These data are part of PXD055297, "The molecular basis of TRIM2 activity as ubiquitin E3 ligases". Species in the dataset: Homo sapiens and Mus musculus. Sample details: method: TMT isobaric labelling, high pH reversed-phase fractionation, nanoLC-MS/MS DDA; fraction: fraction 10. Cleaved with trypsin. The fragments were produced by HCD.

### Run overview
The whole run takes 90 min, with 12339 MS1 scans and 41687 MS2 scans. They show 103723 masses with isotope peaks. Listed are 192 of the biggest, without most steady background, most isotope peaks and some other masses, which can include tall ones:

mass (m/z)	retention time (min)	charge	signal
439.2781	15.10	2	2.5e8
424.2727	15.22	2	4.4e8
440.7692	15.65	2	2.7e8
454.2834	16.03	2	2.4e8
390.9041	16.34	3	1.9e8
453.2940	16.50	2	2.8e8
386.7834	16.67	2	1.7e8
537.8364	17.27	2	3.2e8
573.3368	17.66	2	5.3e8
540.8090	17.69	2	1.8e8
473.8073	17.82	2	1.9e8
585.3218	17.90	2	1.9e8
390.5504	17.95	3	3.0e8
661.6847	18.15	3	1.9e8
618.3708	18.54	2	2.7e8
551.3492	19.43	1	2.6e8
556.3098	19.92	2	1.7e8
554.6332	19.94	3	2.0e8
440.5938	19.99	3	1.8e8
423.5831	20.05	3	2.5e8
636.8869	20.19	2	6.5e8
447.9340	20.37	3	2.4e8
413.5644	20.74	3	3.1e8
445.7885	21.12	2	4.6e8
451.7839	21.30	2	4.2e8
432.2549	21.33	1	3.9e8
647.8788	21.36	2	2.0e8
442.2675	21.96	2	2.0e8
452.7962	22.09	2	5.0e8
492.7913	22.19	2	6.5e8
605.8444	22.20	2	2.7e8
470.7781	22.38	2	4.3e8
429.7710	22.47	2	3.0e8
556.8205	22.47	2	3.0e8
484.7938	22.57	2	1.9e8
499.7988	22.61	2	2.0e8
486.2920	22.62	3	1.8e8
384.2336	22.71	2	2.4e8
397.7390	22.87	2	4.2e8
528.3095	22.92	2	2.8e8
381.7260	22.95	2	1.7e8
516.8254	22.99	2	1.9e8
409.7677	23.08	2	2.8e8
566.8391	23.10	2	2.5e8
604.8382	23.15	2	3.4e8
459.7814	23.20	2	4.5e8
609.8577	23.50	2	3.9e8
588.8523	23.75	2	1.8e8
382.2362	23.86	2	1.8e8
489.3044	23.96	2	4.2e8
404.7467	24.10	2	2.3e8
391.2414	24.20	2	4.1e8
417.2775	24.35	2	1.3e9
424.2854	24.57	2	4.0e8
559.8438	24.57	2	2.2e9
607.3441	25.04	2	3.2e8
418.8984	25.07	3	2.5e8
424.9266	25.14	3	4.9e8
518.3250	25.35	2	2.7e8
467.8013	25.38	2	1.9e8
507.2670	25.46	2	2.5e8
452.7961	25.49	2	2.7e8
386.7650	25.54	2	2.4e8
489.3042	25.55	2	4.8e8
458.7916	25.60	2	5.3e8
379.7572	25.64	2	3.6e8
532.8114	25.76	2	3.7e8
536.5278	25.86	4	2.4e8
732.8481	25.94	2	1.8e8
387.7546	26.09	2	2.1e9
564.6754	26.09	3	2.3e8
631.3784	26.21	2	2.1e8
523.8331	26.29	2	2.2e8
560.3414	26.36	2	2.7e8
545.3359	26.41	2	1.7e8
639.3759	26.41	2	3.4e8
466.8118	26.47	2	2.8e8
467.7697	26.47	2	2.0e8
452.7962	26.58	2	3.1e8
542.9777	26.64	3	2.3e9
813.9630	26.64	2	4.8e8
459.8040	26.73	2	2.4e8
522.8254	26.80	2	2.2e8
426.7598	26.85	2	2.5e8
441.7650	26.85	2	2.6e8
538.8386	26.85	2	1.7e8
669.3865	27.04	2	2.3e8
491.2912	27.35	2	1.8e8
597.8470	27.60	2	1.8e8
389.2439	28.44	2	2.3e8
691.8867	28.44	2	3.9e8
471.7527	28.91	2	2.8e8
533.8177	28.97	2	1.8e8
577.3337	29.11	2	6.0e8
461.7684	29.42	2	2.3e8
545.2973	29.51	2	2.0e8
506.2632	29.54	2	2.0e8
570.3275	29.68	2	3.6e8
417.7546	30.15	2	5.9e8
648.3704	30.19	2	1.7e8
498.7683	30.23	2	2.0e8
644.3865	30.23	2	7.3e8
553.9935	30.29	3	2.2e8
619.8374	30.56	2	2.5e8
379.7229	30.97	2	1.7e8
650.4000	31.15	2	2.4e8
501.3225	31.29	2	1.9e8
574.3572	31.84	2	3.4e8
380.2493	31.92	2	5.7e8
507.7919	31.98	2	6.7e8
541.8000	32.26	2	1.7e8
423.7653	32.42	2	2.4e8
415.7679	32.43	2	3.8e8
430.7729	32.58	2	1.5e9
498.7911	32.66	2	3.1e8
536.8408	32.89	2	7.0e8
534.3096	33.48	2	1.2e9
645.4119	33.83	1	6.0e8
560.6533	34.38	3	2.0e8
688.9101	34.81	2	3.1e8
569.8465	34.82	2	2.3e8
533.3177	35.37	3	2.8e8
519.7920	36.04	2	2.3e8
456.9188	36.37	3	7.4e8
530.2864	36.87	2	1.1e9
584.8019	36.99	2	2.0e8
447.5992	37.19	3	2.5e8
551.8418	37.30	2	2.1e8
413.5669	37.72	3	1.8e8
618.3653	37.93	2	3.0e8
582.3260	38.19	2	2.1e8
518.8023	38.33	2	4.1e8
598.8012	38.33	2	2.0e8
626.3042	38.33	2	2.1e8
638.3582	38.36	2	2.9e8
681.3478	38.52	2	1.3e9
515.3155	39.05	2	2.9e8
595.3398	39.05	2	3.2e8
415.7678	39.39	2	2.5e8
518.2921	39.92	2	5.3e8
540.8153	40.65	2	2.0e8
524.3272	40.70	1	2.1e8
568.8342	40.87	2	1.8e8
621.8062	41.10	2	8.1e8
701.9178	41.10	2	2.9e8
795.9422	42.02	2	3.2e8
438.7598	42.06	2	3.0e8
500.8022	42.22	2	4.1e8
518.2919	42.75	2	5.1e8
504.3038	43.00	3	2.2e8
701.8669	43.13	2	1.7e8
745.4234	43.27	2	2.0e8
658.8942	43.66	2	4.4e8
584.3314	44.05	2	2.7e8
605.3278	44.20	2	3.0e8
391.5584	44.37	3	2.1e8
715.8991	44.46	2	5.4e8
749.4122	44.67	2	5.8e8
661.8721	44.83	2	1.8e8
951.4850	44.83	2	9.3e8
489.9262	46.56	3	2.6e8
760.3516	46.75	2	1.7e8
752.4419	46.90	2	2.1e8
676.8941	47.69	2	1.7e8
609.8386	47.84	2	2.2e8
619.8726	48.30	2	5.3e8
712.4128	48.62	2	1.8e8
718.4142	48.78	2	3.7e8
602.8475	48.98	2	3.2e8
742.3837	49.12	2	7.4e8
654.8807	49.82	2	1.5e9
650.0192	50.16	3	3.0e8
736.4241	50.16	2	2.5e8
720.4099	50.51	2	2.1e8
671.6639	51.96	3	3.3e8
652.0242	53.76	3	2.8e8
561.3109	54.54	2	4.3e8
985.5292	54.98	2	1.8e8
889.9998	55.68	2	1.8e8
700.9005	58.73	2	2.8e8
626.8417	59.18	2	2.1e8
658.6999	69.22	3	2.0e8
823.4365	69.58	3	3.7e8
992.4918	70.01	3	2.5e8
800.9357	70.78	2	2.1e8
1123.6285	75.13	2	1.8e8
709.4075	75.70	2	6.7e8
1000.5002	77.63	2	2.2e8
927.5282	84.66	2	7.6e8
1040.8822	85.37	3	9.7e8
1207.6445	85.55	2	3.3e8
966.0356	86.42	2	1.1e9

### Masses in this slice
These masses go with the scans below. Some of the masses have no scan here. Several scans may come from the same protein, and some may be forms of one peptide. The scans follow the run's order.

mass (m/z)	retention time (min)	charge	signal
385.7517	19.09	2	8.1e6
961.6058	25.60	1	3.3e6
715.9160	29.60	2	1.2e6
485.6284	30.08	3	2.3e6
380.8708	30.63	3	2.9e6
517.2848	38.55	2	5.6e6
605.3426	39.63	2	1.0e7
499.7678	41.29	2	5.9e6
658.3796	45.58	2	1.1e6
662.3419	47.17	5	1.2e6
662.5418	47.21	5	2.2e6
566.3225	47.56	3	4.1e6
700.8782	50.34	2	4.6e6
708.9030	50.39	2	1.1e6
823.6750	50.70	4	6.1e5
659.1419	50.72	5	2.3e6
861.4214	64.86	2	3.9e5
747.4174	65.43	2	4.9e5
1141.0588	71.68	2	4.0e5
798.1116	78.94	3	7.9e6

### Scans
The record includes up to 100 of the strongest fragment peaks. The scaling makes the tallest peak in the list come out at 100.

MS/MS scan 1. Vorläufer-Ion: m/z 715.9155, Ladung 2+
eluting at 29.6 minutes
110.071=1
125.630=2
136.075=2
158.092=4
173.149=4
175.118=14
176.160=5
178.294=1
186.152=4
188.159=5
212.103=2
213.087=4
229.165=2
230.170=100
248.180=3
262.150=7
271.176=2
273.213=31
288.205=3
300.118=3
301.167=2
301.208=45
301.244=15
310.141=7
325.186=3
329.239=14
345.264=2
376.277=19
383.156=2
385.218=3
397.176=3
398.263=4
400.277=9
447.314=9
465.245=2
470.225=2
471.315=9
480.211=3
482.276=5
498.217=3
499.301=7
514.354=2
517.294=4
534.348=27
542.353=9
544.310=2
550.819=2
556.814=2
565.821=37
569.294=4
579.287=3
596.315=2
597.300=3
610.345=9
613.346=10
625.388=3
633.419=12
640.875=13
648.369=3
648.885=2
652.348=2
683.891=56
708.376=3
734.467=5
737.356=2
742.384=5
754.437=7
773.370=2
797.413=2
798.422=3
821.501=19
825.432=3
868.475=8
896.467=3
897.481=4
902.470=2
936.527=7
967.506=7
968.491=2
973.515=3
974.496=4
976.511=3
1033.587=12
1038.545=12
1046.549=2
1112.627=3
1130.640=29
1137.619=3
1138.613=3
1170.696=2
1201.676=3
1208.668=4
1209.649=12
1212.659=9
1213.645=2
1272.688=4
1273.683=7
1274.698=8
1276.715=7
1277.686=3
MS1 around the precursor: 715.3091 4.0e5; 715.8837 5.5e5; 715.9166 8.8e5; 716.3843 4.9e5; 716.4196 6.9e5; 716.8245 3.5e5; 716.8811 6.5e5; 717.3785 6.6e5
Marked peaks:
376.277 → y1
447.314 → y2
534.348 → y3
633.419 → y4
734.467 → y5
821.501 → y6
936.527 → y7
1033.587 → y8
517.294 → y8^2
1130.640 → y9
565.821 → y9^2
301.208 → b1
398.263 → b2
610.345 → b4
798.422 → b6
897.481 → b7
1112.627 → y9-H2O
556.814 → y9-H2O^2
273.213 → a1
310.141 → internal-PPD
397.176 → internal-PPDS
230.170 → whole tag
Putative peptide: [TMT6plex]-APPDSTVSAK[TMT6plex]
Chance of being right: 0.99

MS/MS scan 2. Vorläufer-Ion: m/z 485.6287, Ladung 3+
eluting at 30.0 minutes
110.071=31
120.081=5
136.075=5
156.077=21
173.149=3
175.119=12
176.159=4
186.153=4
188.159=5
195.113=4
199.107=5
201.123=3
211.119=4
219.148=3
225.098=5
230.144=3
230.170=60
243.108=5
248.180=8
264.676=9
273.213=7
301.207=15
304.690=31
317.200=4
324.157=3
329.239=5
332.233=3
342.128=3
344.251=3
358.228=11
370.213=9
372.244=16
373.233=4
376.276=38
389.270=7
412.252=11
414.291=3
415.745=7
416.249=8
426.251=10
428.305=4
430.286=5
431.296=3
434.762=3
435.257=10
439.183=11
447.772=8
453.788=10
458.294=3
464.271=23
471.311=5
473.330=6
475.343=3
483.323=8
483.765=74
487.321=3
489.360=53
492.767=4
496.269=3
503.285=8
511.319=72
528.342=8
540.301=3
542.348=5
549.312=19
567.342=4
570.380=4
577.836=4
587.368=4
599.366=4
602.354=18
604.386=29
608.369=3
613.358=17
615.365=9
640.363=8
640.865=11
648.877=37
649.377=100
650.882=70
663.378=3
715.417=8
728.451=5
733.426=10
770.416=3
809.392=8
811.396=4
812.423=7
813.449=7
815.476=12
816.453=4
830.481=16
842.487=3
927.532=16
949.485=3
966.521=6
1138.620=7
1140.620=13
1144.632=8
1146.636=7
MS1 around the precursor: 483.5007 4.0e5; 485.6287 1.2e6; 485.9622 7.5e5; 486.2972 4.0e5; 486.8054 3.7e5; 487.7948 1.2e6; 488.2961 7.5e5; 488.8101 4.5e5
Marked peaks:
376.276 → y1
489.360 → y2
604.386 → y3
733.426 → y4
830.481 → y5
415.745 → y5^2
927.532 → y6
464.271 → y6^2
577.836 → y8^2
301.207 → b1
372.244 → b2
528.342 → b3
264.676 → b3^2
426.251 → b6^2
966.521 → b7
483.765 → b7^2
540.301 → b8^2
715.417 → y4-H2O
813.449 → y5-NH3
511.319 → b3-NH3
608.369 → b4-NH3
304.690 → b4-NH3^2
949.485 → b7-NH3
273.213 → a1
344.251 → a2
324.157 → internal-PPE
342.128 → internal-PED
439.183 → internal-PPED
230.170 → whole tag
Putative peptide: [TMT6plex]-AARPPEDLK[TMT6plex]
Chance of being right: 0.99

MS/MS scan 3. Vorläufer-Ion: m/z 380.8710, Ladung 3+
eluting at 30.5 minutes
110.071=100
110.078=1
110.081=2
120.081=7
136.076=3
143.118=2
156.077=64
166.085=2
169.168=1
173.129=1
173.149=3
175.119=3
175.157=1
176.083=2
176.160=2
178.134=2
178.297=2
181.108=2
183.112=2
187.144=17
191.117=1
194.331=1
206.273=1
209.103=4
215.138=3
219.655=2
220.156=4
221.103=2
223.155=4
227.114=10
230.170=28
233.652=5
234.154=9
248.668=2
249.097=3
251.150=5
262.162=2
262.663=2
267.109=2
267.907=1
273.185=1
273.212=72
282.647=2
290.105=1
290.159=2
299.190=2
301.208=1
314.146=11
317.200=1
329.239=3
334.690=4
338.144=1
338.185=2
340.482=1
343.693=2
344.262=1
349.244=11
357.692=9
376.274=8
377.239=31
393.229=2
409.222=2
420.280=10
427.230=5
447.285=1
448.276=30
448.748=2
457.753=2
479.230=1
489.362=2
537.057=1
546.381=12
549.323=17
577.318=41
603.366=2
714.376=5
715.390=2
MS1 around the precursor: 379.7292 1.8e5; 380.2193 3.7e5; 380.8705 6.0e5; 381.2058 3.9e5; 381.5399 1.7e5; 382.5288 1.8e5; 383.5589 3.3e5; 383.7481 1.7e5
Marked peaks:
156.077 → y1
227.114 → y2
314.146 → y3
427.230 → y4
282.647 → y5^2
377.239 → b1
448.276 → b2
577.318 → b3
714.376 → b4
357.692 → b4^2
457.753 → b6^2
209.103 → y2-H2O
409.222 → y4-H2O
448.748 → b6-H2O^2
349.244 → a1
420.280 → a2
549.323 → a3
223.155 → internal-HL-CO
249.097 → internal-EH-H2O
251.150 → internal-HL
267.109 → internal-EH
338.144 → internal-AEH
338.185 → internal-HLS
110.071 → imm(H)
120.081 → imm(F)
230.170 → whole tag
Putative peptide: [TMT6plex]-FAEHLSAH
Chance of being right: 0.99

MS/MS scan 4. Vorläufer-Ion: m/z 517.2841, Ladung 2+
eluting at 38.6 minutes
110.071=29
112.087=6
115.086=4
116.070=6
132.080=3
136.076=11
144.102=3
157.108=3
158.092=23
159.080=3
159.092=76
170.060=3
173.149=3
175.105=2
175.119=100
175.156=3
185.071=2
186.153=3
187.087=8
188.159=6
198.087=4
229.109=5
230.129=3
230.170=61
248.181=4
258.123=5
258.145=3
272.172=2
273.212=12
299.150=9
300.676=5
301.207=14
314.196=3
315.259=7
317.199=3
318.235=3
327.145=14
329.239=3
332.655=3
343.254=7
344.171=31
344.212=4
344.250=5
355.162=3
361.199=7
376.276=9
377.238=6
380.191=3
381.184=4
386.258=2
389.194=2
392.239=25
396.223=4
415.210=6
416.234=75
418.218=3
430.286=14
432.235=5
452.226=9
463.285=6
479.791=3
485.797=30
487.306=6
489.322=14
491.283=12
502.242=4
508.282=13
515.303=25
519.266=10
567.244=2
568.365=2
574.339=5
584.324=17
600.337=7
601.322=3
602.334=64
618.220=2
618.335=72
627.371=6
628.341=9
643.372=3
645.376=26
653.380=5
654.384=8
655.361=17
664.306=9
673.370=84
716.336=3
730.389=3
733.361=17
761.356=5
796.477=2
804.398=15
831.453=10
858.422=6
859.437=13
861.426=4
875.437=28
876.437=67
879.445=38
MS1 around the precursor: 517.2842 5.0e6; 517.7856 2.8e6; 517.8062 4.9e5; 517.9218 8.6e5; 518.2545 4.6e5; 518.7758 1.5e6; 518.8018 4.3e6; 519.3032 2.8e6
Marked peaks:
175.119 → y1
361.199 → y2
432.235 → y3
519.266 → y4
618.335 → y5
733.361 → y6
301.207 → b1
416.234 → b2
515.303 → b3
602.334 → b4
673.370 → b5
157.108 → y1-H2O
158.092 → y1-NH3
344.171 → y2-NH3
415.210 → y3-NH3
502.242 → y4-NH3
716.336 → y6-NH3
584.324 → b4-H2O
655.361 → b5-H2O
273.212 → a1
487.306 → a3
574.339 → a4
645.376 → a5
508.282 → p-H2O^2
230.129 → internal-AW-CO
258.123 → internal-AW
258.145 → internal-VSA
112.087 → imm(R-NH3)
159.092 → imm(W)
230.170 → whole tag
Putative peptide: [TMT6plex]-ADVSAWR
Chance of being right: 0.99

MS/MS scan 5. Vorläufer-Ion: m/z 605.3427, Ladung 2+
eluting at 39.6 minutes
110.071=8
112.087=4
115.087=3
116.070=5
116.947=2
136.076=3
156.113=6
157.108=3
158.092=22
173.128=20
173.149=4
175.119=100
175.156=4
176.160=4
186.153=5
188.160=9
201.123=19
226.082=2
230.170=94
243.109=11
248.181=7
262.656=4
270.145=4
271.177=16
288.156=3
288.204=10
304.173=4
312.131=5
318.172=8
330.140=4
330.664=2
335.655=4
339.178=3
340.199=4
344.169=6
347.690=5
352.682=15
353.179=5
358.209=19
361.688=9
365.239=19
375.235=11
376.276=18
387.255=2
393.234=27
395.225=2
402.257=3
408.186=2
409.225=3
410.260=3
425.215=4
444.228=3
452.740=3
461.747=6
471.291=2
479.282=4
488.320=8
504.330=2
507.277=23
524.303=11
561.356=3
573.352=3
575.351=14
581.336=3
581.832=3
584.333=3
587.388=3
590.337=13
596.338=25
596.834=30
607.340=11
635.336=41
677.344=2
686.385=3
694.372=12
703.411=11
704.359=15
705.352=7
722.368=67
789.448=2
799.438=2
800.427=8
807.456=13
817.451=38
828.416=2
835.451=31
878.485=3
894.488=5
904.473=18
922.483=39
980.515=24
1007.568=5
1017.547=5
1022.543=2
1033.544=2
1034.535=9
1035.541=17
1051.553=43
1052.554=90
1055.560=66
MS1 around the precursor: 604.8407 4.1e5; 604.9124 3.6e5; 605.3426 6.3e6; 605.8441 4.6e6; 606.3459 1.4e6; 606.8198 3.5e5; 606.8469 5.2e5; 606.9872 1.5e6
Marked peaks:
175.119 → y1
288.204 → y2
375.235 → y3
488.320 → y4
575.351 → y5
703.411 → y6
817.451 → y7
393.234 → b1
507.277 → b2
635.336 → b3
722.368 → b4
835.451 → b5
922.483 → b6
157.108 → y1-H2O
158.092 → y1-NH3
271.177 → y2-NH3
358.209 → y3-NH3
471.291 → y4-NH3
686.385 → y6-NH3
799.438 → y7-H2O
800.427 → y7-NH3
704.359 → b4-H2O
904.473 → b6-H2O
365.239 → a1
479.282 → a2
607.340 → a3
694.372 → a4
807.456 → a5
894.488 → a6
596.338 → p-H2O^2
596.834 → p-NH3^2
173.128 → internal-SI-CO
201.123 → internal-SI
243.109 → internal-NQ
270.145 → internal-SIS-H2O
288.156 → internal-SIS
312.131 → internal-NQS-H2O
330.140 → internal-NQS
112.087 → imm(R-NH3)
136.076 → imm(Y)
230.170 → whole tag
Putative peptide: [TMT6plex]-YNQSISLR
Chance of being right: 0.99

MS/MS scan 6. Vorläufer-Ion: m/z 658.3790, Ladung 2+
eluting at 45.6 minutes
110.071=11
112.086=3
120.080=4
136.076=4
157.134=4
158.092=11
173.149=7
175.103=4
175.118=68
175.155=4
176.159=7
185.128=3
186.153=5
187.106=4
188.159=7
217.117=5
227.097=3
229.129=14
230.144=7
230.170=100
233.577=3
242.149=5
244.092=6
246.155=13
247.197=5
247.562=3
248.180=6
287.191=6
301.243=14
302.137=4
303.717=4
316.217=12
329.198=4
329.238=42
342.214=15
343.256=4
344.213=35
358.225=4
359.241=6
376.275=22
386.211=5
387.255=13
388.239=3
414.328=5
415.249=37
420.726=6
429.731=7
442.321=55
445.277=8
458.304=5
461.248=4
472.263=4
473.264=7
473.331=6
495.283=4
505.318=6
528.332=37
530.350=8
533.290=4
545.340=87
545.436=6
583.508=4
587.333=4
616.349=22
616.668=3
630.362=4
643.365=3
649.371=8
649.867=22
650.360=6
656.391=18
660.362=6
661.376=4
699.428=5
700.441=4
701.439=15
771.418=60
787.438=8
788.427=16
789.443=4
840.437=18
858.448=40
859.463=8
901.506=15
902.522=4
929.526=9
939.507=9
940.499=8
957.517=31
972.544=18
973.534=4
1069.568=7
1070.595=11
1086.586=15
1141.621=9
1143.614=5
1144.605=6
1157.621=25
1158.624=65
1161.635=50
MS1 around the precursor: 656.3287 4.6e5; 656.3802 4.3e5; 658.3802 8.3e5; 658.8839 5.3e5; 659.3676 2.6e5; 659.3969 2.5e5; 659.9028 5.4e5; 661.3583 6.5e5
Marked peaks:
175.118 → y1
246.155 → y2
359.241 → y3
458.304 → y4
545.340 → y5
660.362 → y6
788.427 → y7
901.506 → y8
972.544 → y9
344.213 → b1
415.249 → b2
528.332 → b3
656.391 → b4
771.418 → b5
858.448 → b6
957.517 → b7
1070.595 → b8
158.092 → y1-NH3
229.129 → y2-NH3
342.214 → y3-NH3
840.437 → b6-H2O
939.507 → b7-H2O
940.499 → b7-NH3
316.217 → a1
387.255 → a2
929.526 → a7
649.371 → p-H2O^2
649.867 → p-NH3^2
157.134 → internal-AL-CO
185.128 → internal-AL
187.106 → internal-SV
242.149 → internal-LQ
244.092 → internal-QD
112.086 → imm(R-NH3)
230.170 → whole tag
Putative peptide: [TMT6plex]-NALQDSVLAR
Chance of being right: 0.99

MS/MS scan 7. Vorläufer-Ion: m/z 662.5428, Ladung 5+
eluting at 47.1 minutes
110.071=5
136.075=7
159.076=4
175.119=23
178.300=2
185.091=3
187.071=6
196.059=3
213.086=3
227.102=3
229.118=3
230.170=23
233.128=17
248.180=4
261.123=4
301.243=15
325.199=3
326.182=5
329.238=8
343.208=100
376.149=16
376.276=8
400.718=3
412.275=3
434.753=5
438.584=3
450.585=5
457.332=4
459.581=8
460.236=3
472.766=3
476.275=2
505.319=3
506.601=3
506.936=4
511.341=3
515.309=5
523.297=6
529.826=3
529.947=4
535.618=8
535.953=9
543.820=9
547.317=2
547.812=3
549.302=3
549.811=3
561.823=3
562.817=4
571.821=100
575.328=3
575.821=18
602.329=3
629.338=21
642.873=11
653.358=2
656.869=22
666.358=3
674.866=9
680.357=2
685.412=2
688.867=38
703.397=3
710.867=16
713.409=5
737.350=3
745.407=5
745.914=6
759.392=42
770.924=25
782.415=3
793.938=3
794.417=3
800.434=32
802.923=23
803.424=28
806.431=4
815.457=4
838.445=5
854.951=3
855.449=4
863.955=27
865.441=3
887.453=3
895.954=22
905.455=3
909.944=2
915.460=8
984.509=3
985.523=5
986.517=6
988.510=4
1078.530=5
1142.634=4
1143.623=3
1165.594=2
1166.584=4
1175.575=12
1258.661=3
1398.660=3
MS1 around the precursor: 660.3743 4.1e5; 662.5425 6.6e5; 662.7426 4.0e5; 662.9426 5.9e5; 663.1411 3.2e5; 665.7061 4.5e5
Marked peaks:
175.119 → y1
343.208 → y3
472.766 → y6^2
523.297 → y7^2
1142.634 → y8
571.821 → y8^2
629.338 → y9^2
710.867 → y10^2
759.392 → y11^2
506.601 → y11^3
909.944 → y14^2
329.238 → b1
476.275 → b2
434.753 → b5^2
575.821 → b8^2
688.867 → b10^2
459.581 → b10^3
745.407 → b11^2
802.923 → b12^2
535.618 → b12^3
838.445 → b13^2
895.954 → b14^2
325.199 → y3-H2O
326.182 → y3-NH3
562.817 → y8-H2O^2
412.275 → b2-CH4SO
511.341 → b3-CH4SO
680.357 → b10-NH3^2
794.417 → b12-NH3^2
301.243 → a1
159.076 → internal-DA-CO
185.091 → internal-DP-CO
187.071 → internal-DA
213.086 → internal-DP
227.102 → internal-PE
229.118 → internal-LD
233.128 → internal-PY-CO
261.123 → internal-PY
376.149 → internal-DPY
685.412 → internal-PTEK[TMT6plex]
800.434 → internal-PTEK[TMT6plex]D
110.071 → imm(H)
136.075 → imm(Y)
230.170 → whole tag
506.936 → y11^3 13C
535.953 → b12^3 13C
745.914 → b11^2 13C
803.424 → b12^2 13C
Putative peptide: [TMT6plex]-VM[Oxidation]VHRPQGPELDADPYDPTEK[TMT6plex]DPAR with an M+1 precursor
Chance of being right: 0.99

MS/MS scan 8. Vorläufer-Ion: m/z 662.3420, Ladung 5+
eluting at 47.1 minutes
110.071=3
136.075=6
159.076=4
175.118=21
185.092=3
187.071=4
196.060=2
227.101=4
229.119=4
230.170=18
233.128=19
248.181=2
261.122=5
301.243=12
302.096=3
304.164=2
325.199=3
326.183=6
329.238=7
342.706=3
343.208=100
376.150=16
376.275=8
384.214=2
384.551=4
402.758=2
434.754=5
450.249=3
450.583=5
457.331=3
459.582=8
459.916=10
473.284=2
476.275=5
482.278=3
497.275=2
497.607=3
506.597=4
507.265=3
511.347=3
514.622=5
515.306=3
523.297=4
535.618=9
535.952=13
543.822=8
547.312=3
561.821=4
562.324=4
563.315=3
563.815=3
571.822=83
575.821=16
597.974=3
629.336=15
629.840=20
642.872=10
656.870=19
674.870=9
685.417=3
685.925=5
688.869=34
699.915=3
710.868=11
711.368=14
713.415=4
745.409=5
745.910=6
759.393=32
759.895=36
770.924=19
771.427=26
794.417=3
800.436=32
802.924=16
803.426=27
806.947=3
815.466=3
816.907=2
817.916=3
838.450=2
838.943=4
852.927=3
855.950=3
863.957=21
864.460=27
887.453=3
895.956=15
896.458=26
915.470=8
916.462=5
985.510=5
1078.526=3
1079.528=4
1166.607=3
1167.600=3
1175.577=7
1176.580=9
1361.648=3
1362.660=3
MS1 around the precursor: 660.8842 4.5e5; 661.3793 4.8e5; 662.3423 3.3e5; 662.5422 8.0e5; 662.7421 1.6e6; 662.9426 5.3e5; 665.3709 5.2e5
Marked peaks:
175.118 → y1
343.208 → y3
523.297 → y7^2
571.822 → y8^2
629.336 → y9^2
710.868 → y10^2
759.393 → y11^2
506.597 → y11^3
816.907 → y12^2
1079.528 → y17^2
329.238 → b1
476.275 → b2
434.754 → b5^2
547.312 → b7^2
575.821 → b8^2
384.214 → b8^3
688.869 → b10^2
459.582 → b10^3
745.409 → b11^2
497.275 → b11^3
802.924 → b12^2
535.618 → b12^3
838.450 → b13^2
895.956 → b14^2
325.199 → y3-H2O
326.183 → y3-NH3
511.347 → b3-CH4SO
794.417 → b12-NH3^2
301.243 → a1
159.076 → internal-DA-CO
187.071 → internal-DA
227.101 → internal-PE
229.119 → internal-LD
233.128 → internal-PY-CO
261.122 → internal-PY
302.096 → internal-DAD
376.150 → internal-DPY
800.436 → internal-PTEK[TMT6plex]D
110.071 → imm(H)
136.075 → imm(Y)
230.170 → whole tag
459.916 → b10^3 13C
497.607 → b11^3 13C
535.952 → b12^3 13C
629.840 → y9^2 13C
711.368 → y10^2 13C
745.910 → b11^2 13C
759.895 → y11^2 13C
803.426 → b12^2 13C
896.458 → b14^2 13C
Putative peptide: [TMT6plex]-VM[Oxidation]VHRPQGPELDADPYDPTEK[TMT6plex]DPAR
Chance of being right: 0.99

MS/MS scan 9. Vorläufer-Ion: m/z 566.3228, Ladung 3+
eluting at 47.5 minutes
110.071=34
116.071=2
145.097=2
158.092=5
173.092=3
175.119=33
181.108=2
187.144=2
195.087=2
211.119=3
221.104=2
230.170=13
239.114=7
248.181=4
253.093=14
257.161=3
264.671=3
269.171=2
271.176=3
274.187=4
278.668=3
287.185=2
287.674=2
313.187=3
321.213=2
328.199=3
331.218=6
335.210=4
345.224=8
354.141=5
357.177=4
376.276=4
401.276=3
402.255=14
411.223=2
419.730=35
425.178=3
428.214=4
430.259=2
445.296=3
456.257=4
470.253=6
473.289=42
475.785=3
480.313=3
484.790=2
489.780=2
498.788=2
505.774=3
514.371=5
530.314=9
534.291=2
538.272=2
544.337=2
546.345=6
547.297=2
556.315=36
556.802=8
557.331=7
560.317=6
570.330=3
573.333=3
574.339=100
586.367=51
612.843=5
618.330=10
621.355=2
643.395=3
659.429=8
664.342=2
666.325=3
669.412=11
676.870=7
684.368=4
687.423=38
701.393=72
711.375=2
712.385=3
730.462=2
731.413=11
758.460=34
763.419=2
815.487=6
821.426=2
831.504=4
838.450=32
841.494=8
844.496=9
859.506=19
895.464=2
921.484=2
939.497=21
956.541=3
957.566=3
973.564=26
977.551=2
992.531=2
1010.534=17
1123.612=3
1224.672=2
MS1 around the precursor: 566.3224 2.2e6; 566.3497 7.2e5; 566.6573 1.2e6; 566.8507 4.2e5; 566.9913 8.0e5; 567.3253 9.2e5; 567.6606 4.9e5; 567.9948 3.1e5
Marked peaks:
175.119 → y1
274.187 → y2
345.224 → y3
586.367 → y5
701.393 → y6
838.450 → y7
419.730 → y7^2
939.497 → y8
470.253 → y8^2
1010.534 → y9
505.774 → y9^2
1123.612 → y10
331.218 → b1
402.255 → b2
473.289 → b3
574.339 → b4
687.423 → b5
758.460 → b6
859.506 → b7
498.788 → b8^2
1224.672 → b10
612.843 → b10^2
676.870 → b11^2
712.385 → b12^2
158.092 → y1-NH3
257.161 → y2-NH3
328.199 → y3-NH3
456.257 → y4-NH3
684.368 → y6-NH3
821.426 → y7-NH3
921.484 → y8-H2O
992.531 → y9-H2O
669.412 → b5-H2O
841.494 → b7-H2O
489.780 → b8-H2O^2
547.297 → b9-H2O^2
445.296 → a3
546.345 → a4
659.429 → a5
730.462 → a6
560.317 → p-H2O^3
145.097 → internal-AT-CO
173.092 → internal-AT
211.119 → internal-TH-CO
221.104 → internal-TH-H2O
239.114 → internal-TH
253.093 → internal-HD
313.187 → internal-LQA
354.141 → internal-THD
357.177 → internal-DLQ
425.178 → internal-ATHD
428.214 → internal-DLQA
110.071 → imm(H)
230.170 → whole tag
Putative peptide: [TMT6plex]-TAATIATHDLQAVR
Chance of being right: 0.99

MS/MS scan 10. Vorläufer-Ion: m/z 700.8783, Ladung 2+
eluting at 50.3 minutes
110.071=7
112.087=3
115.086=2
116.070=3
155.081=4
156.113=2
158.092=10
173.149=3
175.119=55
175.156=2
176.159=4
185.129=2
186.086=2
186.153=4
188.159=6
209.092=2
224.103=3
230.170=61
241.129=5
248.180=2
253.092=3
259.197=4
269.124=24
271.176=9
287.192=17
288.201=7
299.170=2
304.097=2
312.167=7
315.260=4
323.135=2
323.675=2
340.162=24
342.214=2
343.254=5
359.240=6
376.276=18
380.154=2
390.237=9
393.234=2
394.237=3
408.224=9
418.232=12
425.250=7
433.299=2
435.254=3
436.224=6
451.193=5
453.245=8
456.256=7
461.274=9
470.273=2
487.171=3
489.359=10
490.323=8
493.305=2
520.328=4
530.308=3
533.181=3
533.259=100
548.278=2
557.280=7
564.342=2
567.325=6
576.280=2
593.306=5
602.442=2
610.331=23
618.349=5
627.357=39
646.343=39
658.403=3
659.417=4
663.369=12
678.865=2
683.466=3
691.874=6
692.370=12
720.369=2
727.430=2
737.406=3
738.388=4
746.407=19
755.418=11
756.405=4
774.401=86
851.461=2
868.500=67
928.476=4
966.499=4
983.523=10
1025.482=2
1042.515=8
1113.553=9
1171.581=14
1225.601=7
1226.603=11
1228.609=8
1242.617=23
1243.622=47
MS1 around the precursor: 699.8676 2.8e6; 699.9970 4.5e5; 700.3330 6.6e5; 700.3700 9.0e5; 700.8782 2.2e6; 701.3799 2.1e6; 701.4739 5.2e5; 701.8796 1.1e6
Marked peaks:
175.119 → y1
288.201 → y2
359.240 → y3
530.308 → y5
627.357 → y6
755.418 → y7
868.500 → y8
983.523 → y9
287.192 → b1
418.232 → b2
533.259 → b3
646.343 → b4
774.401 → b5
928.476 → b7
1042.515 → b8
1113.553 → b9
158.092 → y1-NH3
271.176 → y2-NH3
342.214 → y3-NH3
456.256 → y4-NH3
610.331 → y6-NH3
738.388 → y7-NH3
966.499 → y9-NH3
1025.482 → b8-NH3
259.197 → a1
390.237 → a2
618.349 → a4
746.407 → a5
691.874 → p-H2O^2
692.370 → p-NH3^2
155.081 → internal-PG
185.129 → internal-AL
186.086 → internal-NA
269.124 → internal-PGN
299.170 → internal-NAL
340.162 → internal-PGNA
453.245 → internal-PGNAL
112.087 → imm(R-NH3)
230.170 → whole tag
Putative peptide: [TMT6plex]-GMDLQPGNALR
Chance of being right: 0.99

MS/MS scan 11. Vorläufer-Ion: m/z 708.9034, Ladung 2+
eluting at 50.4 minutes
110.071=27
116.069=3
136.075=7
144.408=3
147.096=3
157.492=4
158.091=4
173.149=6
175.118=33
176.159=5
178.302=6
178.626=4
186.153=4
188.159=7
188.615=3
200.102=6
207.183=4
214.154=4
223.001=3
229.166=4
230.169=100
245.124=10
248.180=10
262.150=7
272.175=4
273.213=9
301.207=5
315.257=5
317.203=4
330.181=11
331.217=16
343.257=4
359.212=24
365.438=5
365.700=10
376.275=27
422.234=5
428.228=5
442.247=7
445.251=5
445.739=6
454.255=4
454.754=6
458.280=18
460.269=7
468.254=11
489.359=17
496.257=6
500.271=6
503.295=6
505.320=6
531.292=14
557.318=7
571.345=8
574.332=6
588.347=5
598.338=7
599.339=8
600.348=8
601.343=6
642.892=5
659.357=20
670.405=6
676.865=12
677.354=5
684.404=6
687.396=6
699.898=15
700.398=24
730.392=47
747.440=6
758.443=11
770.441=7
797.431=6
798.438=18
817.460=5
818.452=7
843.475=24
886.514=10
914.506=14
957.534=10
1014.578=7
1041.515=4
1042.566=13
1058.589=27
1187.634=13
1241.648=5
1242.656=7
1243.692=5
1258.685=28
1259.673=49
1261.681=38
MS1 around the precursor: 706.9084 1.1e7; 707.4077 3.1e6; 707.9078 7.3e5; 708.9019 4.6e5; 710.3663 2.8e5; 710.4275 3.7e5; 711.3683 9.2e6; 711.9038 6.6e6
Marked peaks:
175.118 → y1
262.150 → y2
503.295 → y4
574.332 → y5
758.443 → y7
886.514 → y8
957.534 → y9
1058.589 → y10
359.212 → b1
460.269 → b2
531.292 → b3
659.357 → b4
730.392 → b5
843.475 → b6
914.506 → b7
1042.566 → b8
158.091 → y1-NH3
245.124 → y2-NH3
442.247 → b2-H2O
331.217 → a1
1014.578 → a8
699.898 → p-H2O^2
700.398 → p-NH3^2
230.169 → whole tag
Putative peptide: [TMT6plex]-ETAQALAQLSR
Chance of being right: 0.99

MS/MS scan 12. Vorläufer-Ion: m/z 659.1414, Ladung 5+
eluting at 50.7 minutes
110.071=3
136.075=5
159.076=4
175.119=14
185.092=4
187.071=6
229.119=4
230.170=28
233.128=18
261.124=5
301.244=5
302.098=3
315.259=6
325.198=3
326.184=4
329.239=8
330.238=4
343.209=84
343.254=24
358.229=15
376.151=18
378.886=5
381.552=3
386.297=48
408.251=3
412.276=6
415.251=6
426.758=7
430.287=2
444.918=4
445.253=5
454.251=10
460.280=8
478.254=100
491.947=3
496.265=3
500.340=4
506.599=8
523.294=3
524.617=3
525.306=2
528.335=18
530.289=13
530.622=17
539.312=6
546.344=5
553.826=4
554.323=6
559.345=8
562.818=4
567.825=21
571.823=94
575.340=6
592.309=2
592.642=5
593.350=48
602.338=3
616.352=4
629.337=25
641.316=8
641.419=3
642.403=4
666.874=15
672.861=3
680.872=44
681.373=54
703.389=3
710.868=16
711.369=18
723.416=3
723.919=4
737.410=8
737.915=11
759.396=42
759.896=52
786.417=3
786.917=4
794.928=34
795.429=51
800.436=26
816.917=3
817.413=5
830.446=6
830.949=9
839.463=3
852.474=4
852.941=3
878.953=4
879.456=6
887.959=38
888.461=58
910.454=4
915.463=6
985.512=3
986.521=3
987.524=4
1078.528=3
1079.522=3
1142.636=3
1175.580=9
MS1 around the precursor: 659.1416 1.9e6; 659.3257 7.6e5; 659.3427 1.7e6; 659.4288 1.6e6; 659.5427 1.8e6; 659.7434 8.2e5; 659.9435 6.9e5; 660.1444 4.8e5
Against scan 8, the neutral mass is about 16.00 Da lighter. The peaks in common include that scan's y3, y7^2, y8^2, y9^2, y10^2, y11^2, y11^3 and y17^2. Shifted by that mass, divided by the ion's charge: that scan's b2 to 460.280, b5^2 to 426.758, b7^2 to 539.312, b8^2 to 567.825, b8^3 to 378.886.
Marked peaks:
175.119 → y1
343.209 → y3
408.251 → y5^2
523.294 → y7^2
1142.636 → y8
571.823 → y8^2
381.552 → y8^3
629.337 → y9^2
710.868 → y10^2
759.396 → y11^2
506.599 → y11^3
1079.522 → y17^2
329.239 → b1
460.280 → b2
559.345 → b3
426.758 → b5^2
539.312 → b7^2
567.825 → b8^2
378.886 → b8^3
616.352 → b9^2
680.872 → b10^2
454.251 → b10^3
737.410 → b11^2
491.947 → b11^3
794.928 → b12^2
530.289 → b12^3
830.446 → b13^2
887.959 → b14^2
592.309 → b14^3
325.198 → y3-H2O
326.184 → y3-NH3
562.818 → y8-H2O^2
786.417 → b12-NH3^2
878.953 → b14-H2O^2
301.244 → a1
159.076 → internal-DA-CO
187.071 → internal-DA
229.119 → internal-LD
233.128 → internal-PY-CO
261.124 → internal-PY
302.098 → internal-DAD
376.151 → internal-DPY
602.338 → internal-EK[TMT6plex]D
800.436 → internal-PTEK[TMT6plex]D
110.071 → imm(H)
136.075 → imm(Y)
230.170 → whole tag
530.622 → b12^3 13C
592.642 → b14^3 13C
681.373 → b10^2 13C
711.369 → y10^2 13C
737.915 → b11^2 13C
759.896 → y11^2 13C
786.917 → b12-NH3^2 13C
795.429 → b12^2 13C
830.949 → b13^2 13C
879.456 → b14-H2O^2 13C
888.461 → b14^2 13C
Putative peptide: [TMT6plex]-VMVHRPQGPELDADPYDPTEK[TMT6plex]DPAR
Chance of being right: 0.99

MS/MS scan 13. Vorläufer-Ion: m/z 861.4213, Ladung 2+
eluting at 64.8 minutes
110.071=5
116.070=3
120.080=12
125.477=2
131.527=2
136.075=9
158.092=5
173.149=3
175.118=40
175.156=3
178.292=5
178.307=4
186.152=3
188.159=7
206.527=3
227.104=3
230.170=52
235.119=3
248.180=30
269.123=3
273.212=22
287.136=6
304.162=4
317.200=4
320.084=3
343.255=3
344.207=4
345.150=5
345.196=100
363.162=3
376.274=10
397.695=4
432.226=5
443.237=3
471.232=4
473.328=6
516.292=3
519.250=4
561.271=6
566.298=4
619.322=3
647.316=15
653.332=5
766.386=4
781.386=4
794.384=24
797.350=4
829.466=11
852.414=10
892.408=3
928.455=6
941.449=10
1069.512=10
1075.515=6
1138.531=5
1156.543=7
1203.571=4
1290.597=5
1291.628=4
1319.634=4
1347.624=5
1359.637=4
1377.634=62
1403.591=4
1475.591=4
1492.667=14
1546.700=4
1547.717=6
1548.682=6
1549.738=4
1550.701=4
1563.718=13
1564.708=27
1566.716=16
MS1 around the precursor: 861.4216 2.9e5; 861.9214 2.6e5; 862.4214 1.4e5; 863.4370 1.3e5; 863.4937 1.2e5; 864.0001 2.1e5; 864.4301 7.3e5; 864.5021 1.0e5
Marked peaks:
175.118 → y1
304.162 → y2
566.298 → y4
653.332 → y5
781.386 → y6
928.455 → y7
1075.515 → y8
1203.571 → y9
1290.597 → y10
1377.634 → y11
345.196 → b1
432.226 → b2
647.316 → b4
794.384 → b5
941.449 → b6
1069.512 → b7
1156.543 → b8
1547.717 → b11
158.092 → y1-NH3
287.136 → y2-NH3
1359.637 → y11-H2O
1138.531 → b8-H2O
317.200 → a1
619.322 → a4
766.386 → a5
852.414 → p-H2O^2
363.162 → internal-SQF
120.080 → imm(F)
136.075 → imm(Y)
230.170 → whole tag
Putative peptide: [TMT6plex]-N[Deamidated]SSQFFQSYVER
Chance of being right: 0.99

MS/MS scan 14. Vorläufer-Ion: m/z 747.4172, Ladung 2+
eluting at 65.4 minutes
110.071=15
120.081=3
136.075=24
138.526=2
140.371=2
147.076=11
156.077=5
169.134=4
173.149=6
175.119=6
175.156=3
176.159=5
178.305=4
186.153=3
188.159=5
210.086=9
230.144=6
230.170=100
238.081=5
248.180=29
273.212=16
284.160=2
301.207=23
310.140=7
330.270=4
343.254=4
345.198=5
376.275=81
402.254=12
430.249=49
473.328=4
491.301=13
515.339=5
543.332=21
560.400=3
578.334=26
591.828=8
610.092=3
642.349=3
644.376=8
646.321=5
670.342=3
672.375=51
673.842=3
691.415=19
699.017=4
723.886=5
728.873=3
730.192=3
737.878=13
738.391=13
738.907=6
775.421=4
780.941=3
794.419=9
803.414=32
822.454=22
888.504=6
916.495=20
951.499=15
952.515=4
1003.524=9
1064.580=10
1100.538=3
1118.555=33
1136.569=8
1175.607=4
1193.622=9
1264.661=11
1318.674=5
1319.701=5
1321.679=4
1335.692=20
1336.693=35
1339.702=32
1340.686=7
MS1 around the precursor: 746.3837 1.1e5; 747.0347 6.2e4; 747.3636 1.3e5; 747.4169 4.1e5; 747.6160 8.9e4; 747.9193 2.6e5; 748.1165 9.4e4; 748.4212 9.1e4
Marked peaks:
376.275 → y1
491.301 → y2
578.334 → y3
691.415 → y4
822.454 → y5
951.499 → y6
1064.580 → y7
1193.622 → y8
301.207 → b1
430.249 → b2
543.332 → b3
672.375 → b4
803.414 → b5
916.495 → b6
1003.524 → b7
1118.555 → b8
1175.607 → y8-H2O
1100.538 → b8-H2O
273.212 → a1
402.254 → a2
515.339 → a3
644.376 → a4
775.421 → a5
888.504 → a6
738.907 → p-NH3^2
230.170 → whole tag
Putative peptide: [TMT6plex]-AELEMLSDK[TMT6plex]
Chance of being right: 0.99

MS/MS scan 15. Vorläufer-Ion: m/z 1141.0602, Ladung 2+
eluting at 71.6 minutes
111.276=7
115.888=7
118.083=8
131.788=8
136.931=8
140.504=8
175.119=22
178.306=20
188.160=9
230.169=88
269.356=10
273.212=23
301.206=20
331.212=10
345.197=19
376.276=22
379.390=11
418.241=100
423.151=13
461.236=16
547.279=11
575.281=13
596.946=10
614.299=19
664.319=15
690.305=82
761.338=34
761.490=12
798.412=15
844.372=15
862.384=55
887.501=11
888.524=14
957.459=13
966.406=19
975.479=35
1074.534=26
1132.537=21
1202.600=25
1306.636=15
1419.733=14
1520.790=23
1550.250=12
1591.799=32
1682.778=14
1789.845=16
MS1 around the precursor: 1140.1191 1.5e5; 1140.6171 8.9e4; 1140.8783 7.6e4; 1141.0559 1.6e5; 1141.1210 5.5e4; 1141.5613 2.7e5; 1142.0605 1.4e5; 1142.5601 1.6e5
Marked peaks:
175.119 → y1
331.212 → y3
418.241 → y4
664.319 → y6
1306.636 → y12
1419.733 → y13
1520.790 → y14
1591.799 → y15
301.206 → b1
461.236 → b2
575.281 → b3
690.305 → b4
761.338 → b5
862.384 → b6
975.479 → b7
1074.534 → b8
1202.600 → b9
844.372 → b6-H2O
957.459 → b7-H2O
273.212 → a1
547.279 → a3
1132.537 → p-NH3^2
230.169 → whole tag
Putative peptide: [TMT6plex]-AC[Carbamidomethyl]NDATLVQITSNMDSVGR
Chance of being right: 0.99

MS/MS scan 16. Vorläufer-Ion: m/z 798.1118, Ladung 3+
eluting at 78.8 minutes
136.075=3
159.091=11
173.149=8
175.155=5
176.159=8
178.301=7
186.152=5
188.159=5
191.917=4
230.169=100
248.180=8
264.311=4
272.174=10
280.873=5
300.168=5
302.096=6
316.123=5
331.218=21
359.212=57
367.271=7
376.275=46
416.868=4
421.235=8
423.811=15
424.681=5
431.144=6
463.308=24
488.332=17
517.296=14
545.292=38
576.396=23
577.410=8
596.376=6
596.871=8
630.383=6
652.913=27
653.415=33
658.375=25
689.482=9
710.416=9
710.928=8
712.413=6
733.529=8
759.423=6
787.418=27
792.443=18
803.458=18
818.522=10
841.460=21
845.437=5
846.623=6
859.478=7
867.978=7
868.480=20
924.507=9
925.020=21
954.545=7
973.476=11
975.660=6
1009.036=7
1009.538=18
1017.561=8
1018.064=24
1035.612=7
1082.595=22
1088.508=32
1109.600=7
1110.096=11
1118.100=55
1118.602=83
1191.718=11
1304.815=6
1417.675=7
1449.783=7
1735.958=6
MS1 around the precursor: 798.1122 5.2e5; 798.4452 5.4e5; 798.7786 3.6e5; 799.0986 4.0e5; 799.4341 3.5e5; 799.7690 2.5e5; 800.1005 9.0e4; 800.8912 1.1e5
Marked peaks:
376.275 → y1
733.529 → y2
367.271 → y2^2
846.623 → y3
423.811 → y3^2
975.660 → y4
488.332 → y4^2
596.376 → y6^2
1304.815 → y7
652.913 → y7^2
803.458 → y10^2
867.978 → y11^2
1017.561 → y13^2
359.212 → b1
545.292 → b2
658.375 → b3
787.418 → b4
973.476 → b6
1088.508 → b7
1417.675 → b10
1009.036 → b13^2
331.218 → a1
517.296 → a2
630.383 → a3
759.423 → a4
792.443 → p-NH3^3
272.174 → internal-WL-CO
300.168 → internal-WL
302.096 → internal-GED
159.091 → imm(W)
230.169 → whole tag
653.415 → y7^2 13C
Putative peptide: [TMT6plex]-EWLEGEDLSEELK[TMT6plex]K[TMT6plex]
Chance of being right: 0.99

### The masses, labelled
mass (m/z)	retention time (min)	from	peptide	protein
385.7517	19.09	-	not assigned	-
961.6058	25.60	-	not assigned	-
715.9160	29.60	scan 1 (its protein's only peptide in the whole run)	[TMT6plex]-APPDSTVSAK[TMT6plex]	Nbr1 (rests on one peptide)
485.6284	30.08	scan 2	[TMT6plex]-AARPPEDLK[TMT6plex]	Lrrc47
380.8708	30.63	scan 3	[TMT6plex]-FAEHLSAH	Xpr1
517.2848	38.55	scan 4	[TMT6plex]-ADVSAWR	Ddx24
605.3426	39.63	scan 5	[TMT6plex]-YNQSISLR	Xpr1
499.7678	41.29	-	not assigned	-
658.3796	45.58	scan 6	[TMT6plex]-NALQDSVLAR	Utrn
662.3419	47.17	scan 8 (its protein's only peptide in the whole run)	[TMT6plex]-VM[Oxidation]VHRPQGPELDADPYDPTEK[TMT6plex]DPAR	Noc4l (rests on one peptide)
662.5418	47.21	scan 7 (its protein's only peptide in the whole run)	[TMT6plex]-VM[Oxidation]VHRPQGPELDADPYDPTEK[TMT6plex]DPAR with an M+1 precursor	Noc4l (rests on one peptide)
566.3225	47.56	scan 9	[TMT6plex]-TAATIATHDLQAVR	Lrrc47
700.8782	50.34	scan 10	[TMT6plex]-GMDLQPGNALR	Lrrc47
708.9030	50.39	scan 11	[TMT6plex]-ETAQALAQLSR	Ext2
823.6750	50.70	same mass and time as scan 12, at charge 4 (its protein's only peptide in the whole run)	[TMT6plex]-VMVHRPQGPELDADPYDPTEK[TMT6plex]DPAR	Noc4l (rests on one peptide)
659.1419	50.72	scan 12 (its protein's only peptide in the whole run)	[TMT6plex]-VMVHRPQGPELDADPYDPTEK[TMT6plex]DPAR	Noc4l (rests on one peptide)
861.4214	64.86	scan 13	[TMT6plex]-N[Deamidated]SSQFFQSYVER	Ckap5
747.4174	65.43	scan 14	[TMT6plex]-AELEMLSDK[TMT6plex]	Utrn
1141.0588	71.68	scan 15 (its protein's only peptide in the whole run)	[TMT6plex]-AC[Carbamidomethyl]NDATLVQITSNMDSVGR	GNB4 (rests on one peptide)
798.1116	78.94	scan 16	[TMT6plex]-EWLEGEDLSEELK[TMT6plex]K[TMT6plex]	Ckap5

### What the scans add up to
- Scans 2, 9 and 10: 3 peptides of Leucine-rich repeat-containing protein 47 (Lrrc47, Q505F5). These scans cover residues 342-352, 370-383 and 389-397 of its 581 residues.
- Scans 3 and 5: 2 peptides of Solute carrier family 53 member 1 (Xpr1, Q9Z0U0). These scans cover residues 3-10 and 662-669 of its 695 residues.
- Scans 6 and 14: 2 peptides of Utrophin (Utrn, E9Q6R7). These scans cover residues 2142-2150 and 2475-2484 of its 3430 residues.
- Scans 13 and 16: 2 peptides of Cytoskeleton-associated protein 5 (Ckap5, A2AGT5). These scans cover residues 976-989 and 1871-1882 of its 2032 residues.